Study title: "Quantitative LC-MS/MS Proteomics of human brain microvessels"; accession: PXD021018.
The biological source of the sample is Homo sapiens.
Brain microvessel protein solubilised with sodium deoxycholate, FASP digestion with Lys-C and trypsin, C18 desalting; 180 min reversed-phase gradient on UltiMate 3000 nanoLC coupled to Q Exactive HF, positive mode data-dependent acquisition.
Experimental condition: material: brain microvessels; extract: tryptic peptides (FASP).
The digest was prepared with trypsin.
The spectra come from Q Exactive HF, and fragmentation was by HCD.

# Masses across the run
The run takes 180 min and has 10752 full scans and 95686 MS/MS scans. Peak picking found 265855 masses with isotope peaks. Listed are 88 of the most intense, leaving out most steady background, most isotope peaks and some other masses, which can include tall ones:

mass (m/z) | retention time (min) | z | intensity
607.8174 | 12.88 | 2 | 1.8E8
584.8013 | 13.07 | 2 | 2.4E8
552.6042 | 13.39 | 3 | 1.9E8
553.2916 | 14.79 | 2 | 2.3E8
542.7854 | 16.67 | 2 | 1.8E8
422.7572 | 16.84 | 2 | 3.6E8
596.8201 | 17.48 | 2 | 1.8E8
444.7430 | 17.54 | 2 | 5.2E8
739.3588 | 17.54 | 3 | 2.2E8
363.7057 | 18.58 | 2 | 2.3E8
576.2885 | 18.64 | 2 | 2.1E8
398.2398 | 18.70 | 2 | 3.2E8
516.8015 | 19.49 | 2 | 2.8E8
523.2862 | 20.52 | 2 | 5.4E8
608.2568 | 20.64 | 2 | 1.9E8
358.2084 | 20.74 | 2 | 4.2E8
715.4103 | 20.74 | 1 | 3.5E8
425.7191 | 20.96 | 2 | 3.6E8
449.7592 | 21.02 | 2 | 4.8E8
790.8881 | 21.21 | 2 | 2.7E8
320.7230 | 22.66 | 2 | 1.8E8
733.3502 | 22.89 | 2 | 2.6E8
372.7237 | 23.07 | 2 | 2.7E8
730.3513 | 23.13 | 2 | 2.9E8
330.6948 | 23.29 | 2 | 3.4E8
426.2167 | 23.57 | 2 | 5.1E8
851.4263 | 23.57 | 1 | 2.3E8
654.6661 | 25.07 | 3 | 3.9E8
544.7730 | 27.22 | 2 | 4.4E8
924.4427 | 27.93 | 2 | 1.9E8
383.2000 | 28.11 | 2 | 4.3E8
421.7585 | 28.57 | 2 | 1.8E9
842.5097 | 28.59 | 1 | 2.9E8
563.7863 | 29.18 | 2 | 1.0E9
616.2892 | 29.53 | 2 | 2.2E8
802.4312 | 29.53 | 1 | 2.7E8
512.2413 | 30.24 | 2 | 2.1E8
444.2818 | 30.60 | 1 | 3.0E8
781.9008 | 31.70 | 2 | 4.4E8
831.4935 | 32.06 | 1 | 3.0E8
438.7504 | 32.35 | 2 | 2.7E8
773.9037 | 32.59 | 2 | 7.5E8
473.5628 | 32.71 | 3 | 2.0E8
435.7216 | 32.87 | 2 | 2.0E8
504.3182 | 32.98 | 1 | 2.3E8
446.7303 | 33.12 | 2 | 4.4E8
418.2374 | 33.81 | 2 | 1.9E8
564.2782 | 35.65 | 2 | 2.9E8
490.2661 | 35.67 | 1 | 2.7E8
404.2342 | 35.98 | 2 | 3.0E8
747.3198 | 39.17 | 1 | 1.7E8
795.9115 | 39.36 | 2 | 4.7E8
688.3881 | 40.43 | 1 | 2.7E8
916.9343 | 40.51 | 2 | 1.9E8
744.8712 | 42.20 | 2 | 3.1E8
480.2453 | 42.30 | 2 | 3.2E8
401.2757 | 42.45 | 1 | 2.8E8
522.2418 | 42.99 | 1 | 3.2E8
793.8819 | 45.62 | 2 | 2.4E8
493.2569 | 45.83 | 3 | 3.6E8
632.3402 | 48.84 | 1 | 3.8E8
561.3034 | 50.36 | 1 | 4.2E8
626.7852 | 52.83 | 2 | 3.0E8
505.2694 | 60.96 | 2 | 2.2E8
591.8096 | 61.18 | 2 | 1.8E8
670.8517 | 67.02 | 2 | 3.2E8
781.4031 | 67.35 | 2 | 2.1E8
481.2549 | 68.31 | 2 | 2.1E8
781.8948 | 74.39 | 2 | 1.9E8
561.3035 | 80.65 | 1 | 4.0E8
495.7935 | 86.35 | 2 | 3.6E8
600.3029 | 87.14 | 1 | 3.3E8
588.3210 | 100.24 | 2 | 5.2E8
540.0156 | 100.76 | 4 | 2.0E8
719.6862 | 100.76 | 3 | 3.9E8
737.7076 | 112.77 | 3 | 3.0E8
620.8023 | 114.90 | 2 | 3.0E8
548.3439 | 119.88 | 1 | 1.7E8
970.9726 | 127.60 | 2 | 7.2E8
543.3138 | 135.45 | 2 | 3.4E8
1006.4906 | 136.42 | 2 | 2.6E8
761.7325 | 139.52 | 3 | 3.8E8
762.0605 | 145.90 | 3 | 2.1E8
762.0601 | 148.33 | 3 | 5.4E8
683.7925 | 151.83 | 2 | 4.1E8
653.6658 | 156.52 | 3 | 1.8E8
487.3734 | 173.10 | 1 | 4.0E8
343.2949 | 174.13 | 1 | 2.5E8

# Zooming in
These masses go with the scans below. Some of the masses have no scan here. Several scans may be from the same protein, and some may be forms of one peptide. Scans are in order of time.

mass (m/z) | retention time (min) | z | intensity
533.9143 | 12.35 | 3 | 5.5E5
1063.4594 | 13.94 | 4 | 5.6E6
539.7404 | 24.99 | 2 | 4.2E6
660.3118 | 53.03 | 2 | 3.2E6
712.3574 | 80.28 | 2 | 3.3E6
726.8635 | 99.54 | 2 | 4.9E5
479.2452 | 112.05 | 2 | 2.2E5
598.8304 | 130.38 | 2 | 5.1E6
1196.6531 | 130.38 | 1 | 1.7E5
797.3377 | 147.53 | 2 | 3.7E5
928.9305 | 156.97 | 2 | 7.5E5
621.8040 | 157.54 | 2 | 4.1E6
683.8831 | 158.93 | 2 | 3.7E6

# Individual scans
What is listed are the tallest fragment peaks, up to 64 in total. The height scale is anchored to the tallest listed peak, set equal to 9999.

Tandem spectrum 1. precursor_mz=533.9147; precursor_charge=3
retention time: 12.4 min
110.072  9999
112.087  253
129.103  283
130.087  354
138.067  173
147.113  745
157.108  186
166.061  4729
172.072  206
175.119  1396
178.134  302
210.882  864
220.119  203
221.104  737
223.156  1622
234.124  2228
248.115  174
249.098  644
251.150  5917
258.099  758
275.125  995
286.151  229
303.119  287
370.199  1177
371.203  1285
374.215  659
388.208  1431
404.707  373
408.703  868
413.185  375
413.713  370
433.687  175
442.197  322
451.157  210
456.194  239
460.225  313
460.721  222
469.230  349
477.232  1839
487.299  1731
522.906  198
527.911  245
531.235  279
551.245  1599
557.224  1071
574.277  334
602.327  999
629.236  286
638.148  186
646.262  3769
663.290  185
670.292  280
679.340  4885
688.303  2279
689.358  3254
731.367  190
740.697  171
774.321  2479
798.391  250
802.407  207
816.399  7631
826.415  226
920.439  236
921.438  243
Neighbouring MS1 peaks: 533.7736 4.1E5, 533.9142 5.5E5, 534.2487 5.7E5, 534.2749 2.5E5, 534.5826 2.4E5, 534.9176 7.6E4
Putative peptide: RVDC[Carbamidomethyl]DQHSDIAQR
Confidence in the match: 0.99
Lower-ranked matches: none
Source protein: Endoplasmic reticulum resident protein 44 (ERP44, Q9BS26)
Fragment ions:
y1 175.12
y3 374.22
y4 487.30
y5 602.33
y6 689.36
y7 826.42
y7(2+) 413.71
b3 371.20
b4 531.24
b5 646.26
b6 774.32
b7(2+) 456.19
b9(2+) 557.22
y1-H2O 157.11
y2-NH3 286.15
y7-H2O(2+) 404.71
y8-NH3(2+) 469.23
b5-NH3 629.24
prec-H2O(3+) 527.91
imm H 110.07
imm R-NH3 112.09

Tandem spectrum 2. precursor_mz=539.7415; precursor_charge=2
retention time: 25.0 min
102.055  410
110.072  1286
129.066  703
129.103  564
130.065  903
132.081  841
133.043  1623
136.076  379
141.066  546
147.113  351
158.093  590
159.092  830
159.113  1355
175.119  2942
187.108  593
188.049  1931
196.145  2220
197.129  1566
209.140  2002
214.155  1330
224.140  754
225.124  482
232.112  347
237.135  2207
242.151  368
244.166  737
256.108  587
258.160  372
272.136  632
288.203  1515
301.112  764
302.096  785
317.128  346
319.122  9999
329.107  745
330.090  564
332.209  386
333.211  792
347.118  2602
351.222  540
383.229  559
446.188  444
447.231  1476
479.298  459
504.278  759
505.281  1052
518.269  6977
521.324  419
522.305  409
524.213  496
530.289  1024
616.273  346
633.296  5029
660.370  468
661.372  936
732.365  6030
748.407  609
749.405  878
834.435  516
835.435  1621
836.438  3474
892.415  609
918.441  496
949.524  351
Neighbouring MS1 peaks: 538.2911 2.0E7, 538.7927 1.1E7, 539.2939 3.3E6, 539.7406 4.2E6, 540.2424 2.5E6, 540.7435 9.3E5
Putative peptide: C[Carbamidomethyl]WVDAGTNR
Confidence in the match: 0.99
Lower-ranked matches: none
Source protein: Nidogen-1 (NID1, P14543)
Fragment ions:
y1 175.12
y4 447.23
y5 518.27
y6 633.30
y7 732.37
y8 918.44
b2 347.12
b3 446.19
y1-NH3 158.09
y2-NH3 272.14
y6-NH3 616.27
b2-H2O 329.11
a1 133.04
a2 319.12
internal AG 129.07
imm W 159.09

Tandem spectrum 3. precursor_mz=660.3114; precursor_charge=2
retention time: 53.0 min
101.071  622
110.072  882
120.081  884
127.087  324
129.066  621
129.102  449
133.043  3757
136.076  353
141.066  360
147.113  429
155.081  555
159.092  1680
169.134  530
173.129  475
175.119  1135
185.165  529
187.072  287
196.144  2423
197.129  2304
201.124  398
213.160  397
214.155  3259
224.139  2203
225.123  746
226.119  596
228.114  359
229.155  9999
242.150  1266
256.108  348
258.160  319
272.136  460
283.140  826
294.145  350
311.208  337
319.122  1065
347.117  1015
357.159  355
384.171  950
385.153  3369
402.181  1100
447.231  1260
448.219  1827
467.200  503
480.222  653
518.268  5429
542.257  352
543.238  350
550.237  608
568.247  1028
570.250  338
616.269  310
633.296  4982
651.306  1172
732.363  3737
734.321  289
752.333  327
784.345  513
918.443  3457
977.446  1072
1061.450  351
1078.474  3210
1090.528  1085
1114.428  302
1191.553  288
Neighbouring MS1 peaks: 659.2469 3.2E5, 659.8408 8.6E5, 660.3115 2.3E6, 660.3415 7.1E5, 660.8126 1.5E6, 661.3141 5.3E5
Relative to scan 2, the neutral mass is about 241.14 Da heavier. Recurring here: scan 2's y1, y4, y5, y6, y7 and y8.
Putative peptide: QLC[Carbamidomethyl]WVDAGTNR
Confidence in the match: 0.99
Lower-ranked matches: none
Source protein: Nidogen-1 (NID1, P14543)
Fragment ions:
y1 175.12
y4 447.23
y5 518.27
y6 633.30
y7 732.36
y8 918.44
y9 1078.47
y10 1191.55
b2 242.15
b3 402.18
y2-NH3 272.14
y6-NH3 616.27
y9-NH3 1061.45
b2-H2O 224.14
b2-NH3 225.12
b3-H2O 384.17
b3-NH3 385.15
b4-H2O 570.25
b6-H2O 784.35
a1 101.07
a2 214.16
prec-H2O(2+) 651.31
internal AG 129.07
internal DA 187.07
internal C[Carbamidomethyl]W-CO 319.12
internal C[Carbamidomethyl]W 347.12
imm C(cam) 133.04
imm W 159.09

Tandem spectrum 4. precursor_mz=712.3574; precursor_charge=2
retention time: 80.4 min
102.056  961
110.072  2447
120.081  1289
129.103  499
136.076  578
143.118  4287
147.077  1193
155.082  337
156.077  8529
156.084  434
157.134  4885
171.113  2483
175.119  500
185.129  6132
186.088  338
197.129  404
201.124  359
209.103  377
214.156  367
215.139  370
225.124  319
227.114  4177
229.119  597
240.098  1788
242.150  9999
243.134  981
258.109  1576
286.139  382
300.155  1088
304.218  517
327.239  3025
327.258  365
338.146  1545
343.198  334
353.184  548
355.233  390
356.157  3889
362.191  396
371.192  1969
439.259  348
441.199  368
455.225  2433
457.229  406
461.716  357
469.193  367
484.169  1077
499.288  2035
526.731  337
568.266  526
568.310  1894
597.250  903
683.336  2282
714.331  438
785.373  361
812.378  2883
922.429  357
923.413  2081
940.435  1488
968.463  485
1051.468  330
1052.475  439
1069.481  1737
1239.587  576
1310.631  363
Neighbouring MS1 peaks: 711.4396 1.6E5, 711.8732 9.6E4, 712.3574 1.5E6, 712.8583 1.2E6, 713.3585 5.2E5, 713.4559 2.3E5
Putative peptide: IAGLEQEDLVEAH
Confidence in the match: 0.99
Lower-ranked matches: none
Source protein: NAD-dependent protein deacetylase sirtuin-2 (SIRT2, Q8IXJ6)
Fragment ions:
y1 156.08
y2 227.11
y3 356.16
y4 455.23
y5 568.31
y6 683.34
y7 812.38
y8 940.44
y9 1069.48
y11 1239.59
y12 1310.63
b2 185.13
b3 242.15
b4 355.23
y2-H2O 209.10
y3-H2O 338.15
y8-H2O 922.43
y8-NH3 923.41
y8-H2O(2+) 461.72
y9-H2O 1051.47
y9-NH3(2+) 526.73
a2 157.13
a3 214.16
a4 327.24
internal GL-CO 143.12
internal GL 171.11
internal DL-CO 201.12
internal LE-CO 215.14
internal LE-H2O 225.12
internal DL 229.12
internal EQ-H2O 240.10
internal LE 243.13
internal EQ 258.11
internal GLE 300.16
internal LEQ-H2O 353.18
internal LEQ 371.19
internal EDLV 457.23
imm E 102.06
imm H 110.07

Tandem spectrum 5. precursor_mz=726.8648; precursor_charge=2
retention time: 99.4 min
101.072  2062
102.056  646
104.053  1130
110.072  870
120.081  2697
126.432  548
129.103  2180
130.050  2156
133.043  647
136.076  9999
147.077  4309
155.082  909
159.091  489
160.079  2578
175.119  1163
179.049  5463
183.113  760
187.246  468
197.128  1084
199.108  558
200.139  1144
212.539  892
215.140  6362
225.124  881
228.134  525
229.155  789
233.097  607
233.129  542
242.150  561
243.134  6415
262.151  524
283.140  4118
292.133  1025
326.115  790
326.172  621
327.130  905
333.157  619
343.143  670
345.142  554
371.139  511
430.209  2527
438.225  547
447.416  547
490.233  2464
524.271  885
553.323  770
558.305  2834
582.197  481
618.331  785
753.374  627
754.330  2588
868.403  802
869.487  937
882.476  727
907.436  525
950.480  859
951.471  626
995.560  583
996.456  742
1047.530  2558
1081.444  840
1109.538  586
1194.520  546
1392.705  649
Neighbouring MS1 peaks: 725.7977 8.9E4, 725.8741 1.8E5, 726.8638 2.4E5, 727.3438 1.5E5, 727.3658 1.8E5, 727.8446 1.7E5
Putative peptide: ELYPGQFKPTIC[Carbamidomethyl]
Confidence in the match: 0.99
Lower-ranked matches: none
Source protein: NAD-dependent protein deacetylase sirtuin-2 (SIRT2, Q8IXJ6)
Fragment ions:
y1 179.05
y2 292.13
y4 490.23
y5 618.33
y8 950.48
y9 1047.53
y9(2+) 524.27
b2 243.13
y7-H2O(2+) 438.23
b2-H2O 225.12
a1 102.06
a2 215.14
internal PG 155.08
internal PT 199.11
internal PGQ 283.14
internal GQF 333.16
internal PGQF 430.21
internal PGQFK 558.31
imm Q 101.07
imm F 120.08
imm C(cam) 133.04
imm Y 136.08

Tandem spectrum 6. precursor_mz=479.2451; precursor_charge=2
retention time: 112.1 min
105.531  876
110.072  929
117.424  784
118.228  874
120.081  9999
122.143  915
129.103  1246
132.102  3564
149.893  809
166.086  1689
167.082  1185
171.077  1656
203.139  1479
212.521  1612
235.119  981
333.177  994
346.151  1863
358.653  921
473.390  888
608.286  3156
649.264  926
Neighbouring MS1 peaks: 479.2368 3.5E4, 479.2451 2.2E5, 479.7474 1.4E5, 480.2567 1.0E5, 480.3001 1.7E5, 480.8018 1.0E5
Putative peptide: HPEPFFAL
Confidence in the match: 0.98
Lower-ranked matches: none
Source protein: NAD-dependent protein deacetylase sirtuin-2 (SIRT2, Q8IXJ6)
Fragment ions:
y1 132.10
y2 203.14
b2 235.12
b5 608.29
b3-H2O 346.15
imm H 110.07
imm F 120.08

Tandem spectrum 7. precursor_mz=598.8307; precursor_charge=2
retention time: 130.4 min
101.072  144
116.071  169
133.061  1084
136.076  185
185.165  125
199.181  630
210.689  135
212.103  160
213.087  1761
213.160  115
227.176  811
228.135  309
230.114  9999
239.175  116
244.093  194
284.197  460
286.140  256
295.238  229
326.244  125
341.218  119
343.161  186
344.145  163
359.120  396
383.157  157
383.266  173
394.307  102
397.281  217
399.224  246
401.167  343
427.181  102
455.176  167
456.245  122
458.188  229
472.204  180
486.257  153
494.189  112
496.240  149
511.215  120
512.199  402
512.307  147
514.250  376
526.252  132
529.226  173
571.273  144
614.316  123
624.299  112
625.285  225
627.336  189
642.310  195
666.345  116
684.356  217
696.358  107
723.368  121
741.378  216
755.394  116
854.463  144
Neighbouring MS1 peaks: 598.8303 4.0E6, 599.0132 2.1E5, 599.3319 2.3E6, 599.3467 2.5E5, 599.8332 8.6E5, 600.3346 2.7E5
Putative peptide: ILVQDDLGLPN
Confidence in the match: 0.99
Lower-ranked matches: none
Source protein: Nidogen-1 (NID1, P14543)
Fragment ions:
y1 133.06
y2 230.11
b2 227.18
b3 326.24
b6 684.36
b8 854.46
y2-H2O 212.10
y2-NH3 213.09
b6-H2O 666.35
a2 199.18
internal LV-CO 185.17
internal LV 213.16
internal VQ 228.14
internal QD 244.09
internal LGL 284.20
internal DLG 286.14
internal LVQ 341.22
internal VQD 343.16
internal DDL 344.15
internal QDD 359.12
internal DLGL 399.22
internal DDLG 401.17
internal LVQD 456.25
internal VQDD 458.19
internal QDDL 472.20
imm Q 101.07

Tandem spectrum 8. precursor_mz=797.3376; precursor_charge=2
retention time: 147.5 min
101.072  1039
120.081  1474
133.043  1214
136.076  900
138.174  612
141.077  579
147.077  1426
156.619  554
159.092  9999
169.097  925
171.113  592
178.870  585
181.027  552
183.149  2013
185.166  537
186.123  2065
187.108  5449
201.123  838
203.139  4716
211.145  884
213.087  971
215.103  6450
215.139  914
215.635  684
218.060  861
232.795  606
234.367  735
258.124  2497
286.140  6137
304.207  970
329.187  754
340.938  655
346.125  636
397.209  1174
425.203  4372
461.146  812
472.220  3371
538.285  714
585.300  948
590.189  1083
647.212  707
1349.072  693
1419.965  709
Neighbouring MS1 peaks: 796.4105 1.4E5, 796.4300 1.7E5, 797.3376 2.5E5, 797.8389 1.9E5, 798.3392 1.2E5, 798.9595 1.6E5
Putative peptide: DVAWLGEC[Carbamidomethyl]DQGC[Carbamidomethyl]LA
Confidence in the match: 0.75
Lower-ranked matches: none
Source protein: NAD-dependent protein deacetylase sirtuin-2 (SIRT2, Q8IXJ6), if the peptide is right
Fragment ions:
y2 203.14
b2 215.10
b3 286.14
b4 472.22
b5 585.30
a2 187.11
internal VA 171.11
internal GC[Carbamidomethyl] 218.06
internal AW 258.12
internal C[Carbamidomethyl]DQG 461.15
imm Q 101.07
imm C(cam) 133.04
imm W 159.09

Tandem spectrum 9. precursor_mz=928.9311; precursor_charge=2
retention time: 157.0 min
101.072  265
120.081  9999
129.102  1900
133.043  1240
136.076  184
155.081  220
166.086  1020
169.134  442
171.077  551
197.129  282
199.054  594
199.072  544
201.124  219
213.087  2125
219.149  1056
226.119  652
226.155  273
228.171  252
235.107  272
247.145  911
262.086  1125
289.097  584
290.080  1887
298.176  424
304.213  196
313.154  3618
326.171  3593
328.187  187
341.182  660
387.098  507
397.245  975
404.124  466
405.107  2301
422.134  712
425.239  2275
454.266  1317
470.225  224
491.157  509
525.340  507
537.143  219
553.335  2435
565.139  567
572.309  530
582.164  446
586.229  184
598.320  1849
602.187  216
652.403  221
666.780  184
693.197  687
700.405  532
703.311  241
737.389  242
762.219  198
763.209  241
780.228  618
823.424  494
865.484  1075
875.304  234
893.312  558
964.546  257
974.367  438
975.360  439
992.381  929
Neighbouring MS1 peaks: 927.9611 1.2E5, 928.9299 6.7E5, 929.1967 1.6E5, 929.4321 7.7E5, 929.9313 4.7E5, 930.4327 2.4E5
Putative peptide: C[Carbamidomethyl]EDC[Carbamidomethyl]QSLVKPDIVFF
Confidence in the match: 0.99
Lower-ranked matches: none
Source protein: NAD-dependent protein deacetylase sirtuin-2 (SIRT2, Q8IXJ6)
Fragment ions:
y1 166.09
y2 313.15
y6 737.39
y7 865.48
y8 964.55
b2 290.08
b3 405.11
b4 565.14
b5 693.20
b6 780.23
b7 893.31
b8 992.38
b11(2+) 666.78
b3-H2O 387.10
b6-H2O 762.22
b6-NH3 763.21
b7-H2O 875.30
b8-H2O 974.37
b8-NH3 975.36
a1 133.04
a2 262.09
a4 537.14
internal SL 201.12
internal PD 213.09
internal VF-CO 219.15
internal KP 226.16
internal VK 228.17
internal VF 247.15
internal C[Carbamidomethyl]Q 289.10
internal PDI 326.17
internal DIV 328.19
internal KPD 341.18
internal DC[Carbamidomethyl]Q 404.12
internal PDIV 425.24
internal KPDI 454.27
internal DC[Carbamidomethyl]QS 491.16
internal PDIVF 572.31
imm Q 101.07
imm F 120.08

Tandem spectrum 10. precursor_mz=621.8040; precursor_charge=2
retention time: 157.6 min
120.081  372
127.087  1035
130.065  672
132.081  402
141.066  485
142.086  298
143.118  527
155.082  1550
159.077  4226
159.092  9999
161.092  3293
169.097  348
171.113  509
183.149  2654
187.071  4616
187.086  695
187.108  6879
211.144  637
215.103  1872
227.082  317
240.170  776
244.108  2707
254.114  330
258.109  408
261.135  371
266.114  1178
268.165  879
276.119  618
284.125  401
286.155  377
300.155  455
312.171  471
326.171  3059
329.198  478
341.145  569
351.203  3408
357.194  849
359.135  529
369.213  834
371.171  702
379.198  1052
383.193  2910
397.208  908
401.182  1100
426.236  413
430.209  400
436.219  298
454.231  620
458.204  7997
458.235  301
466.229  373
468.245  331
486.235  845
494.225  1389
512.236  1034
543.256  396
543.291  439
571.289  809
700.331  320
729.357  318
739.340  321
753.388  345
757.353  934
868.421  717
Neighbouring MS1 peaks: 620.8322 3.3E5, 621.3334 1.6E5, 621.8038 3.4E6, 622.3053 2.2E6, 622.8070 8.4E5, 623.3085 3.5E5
Putative peptide: DVWGIEGPIDAA
Confidence in the match: 0.99
Lower-ranked matches: none
Source protein: Vitronectin (VTN, P04004)
Fragment ions:
y2 161.09
y3 276.12
b2 215.10
b3 401.18
b4 458.20
b5 571.29
b6 700.33
b7 757.35
y3-H2O 258.11
y5-H2O 468.25
b7-H2O 739.34
a2 187.11
a4 430.21
a5 543.29
a7 729.36
internal GP-CO 127.09
internal GI-CO 143.12
internal GP 155.08
internal EG-CO 159.08
internal GI 171.11
internal PI-CO 183.15
internal EG 187.07
internal PI 211.14
internal WG 244.11
internal EGP-H2O 266.11
internal GPI 268.17
internal EGP 284.13
internal VW 286.16
internal GIE 300.16
internal PID 326.17
internal WGI 357.19
internal GPID 383.19
internal IEGP 397.21
internal WGIE 486.24
imm W 159.09

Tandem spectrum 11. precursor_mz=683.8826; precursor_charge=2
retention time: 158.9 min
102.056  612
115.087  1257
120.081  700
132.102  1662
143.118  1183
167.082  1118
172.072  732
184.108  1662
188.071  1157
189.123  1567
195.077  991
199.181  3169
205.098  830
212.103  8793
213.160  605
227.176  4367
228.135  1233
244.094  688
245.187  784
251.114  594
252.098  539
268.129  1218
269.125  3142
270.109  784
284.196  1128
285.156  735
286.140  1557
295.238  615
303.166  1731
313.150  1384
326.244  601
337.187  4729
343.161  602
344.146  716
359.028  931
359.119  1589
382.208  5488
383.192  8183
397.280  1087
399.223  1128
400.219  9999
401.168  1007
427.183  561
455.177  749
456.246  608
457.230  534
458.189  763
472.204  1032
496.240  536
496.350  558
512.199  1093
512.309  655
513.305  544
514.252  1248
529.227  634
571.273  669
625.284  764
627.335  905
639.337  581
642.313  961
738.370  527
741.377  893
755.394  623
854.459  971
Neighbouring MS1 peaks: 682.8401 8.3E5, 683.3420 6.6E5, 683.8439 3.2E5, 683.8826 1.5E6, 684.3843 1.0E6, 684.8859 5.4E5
Relative to scan 7, this peptide measures about 170.10 Da heavier. The peaks in common include that scan's b2, b3 and b8. Moved by the same mass: that scan's y1 to 303.17 (y3 here), y2 to 400.22 (y4 here).
Putative peptide: ILVQDDLGLPNGL
Confidence in the match: 0.99
Lower-ranked matches: none
Source protein: Nidogen-1 (NID1, P14543)
Fragment ions:
y1 132.10
y2 189.12
y3 303.17
y4 400.22
y5 513.31
b2 227.18
b3 326.24
b8 854.46
y3-H2O 285.16
y3-NH3 286.14
y4-H2O 382.21
y4-NH3 383.19
a2 199.18
internal PNG 269.13
internal LGL 284.20
internal VQD 343.16
internal DDL 344.15
internal QDD 359.12
internal DLGL 399.22
internal DDLG 401.17
internal LVQD 456.25
internal VQDD 458.19
internal QDDL 472.20

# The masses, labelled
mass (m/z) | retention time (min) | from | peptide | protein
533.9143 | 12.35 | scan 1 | RVDC[Carbamidomethyl]DQHSDIAQR | ERP44
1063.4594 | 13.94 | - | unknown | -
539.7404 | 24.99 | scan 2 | C[Carbamidomethyl]WVDAGTNR | NID1
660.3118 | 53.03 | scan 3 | QLC[Carbamidomethyl]WVDAGTNR | NID1
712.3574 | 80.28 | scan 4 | IAGLEQEDLVEAH | SIRT2
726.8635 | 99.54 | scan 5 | ELYPGQFKPTIC[Carbamidomethyl] | SIRT2
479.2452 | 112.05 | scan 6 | HPEPFFAL | SIRT2
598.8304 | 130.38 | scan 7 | ILVQDDLGLPN | NID1
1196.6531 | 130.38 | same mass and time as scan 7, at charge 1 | ILVQDDLGLPN | NID1
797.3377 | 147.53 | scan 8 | DVAWLGEC[Carbamidomethyl]DQGC[Carbamidomethyl]LA (uncertain) | SIRT2, if the peptide is right
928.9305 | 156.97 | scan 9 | C[Carbamidomethyl]EDC[Carbamidomethyl]QSLVKPDIVFF | SIRT2
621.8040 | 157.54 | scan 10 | DVWGIEGPIDAA | VTN
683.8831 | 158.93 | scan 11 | ILVQDDLGLPNGL | NID1

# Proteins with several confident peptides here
- Scans 2, 3, 7 and 11: 4 peptides of Nidogen-1 (NID1, P14543). These scans cover residues 1102-1114 and 1122-1132 of its 1247 residues.
- Scans 4, 5, 6 and 9: 4 peptides of NAD-dependent protein deacetylase sirtuin-2 (SIRT2, Q8IXJ6). These scans cover residues 127-134, 137-148, 175-187 and 221-235 of its 389 residues. Scan 8 may belong here too.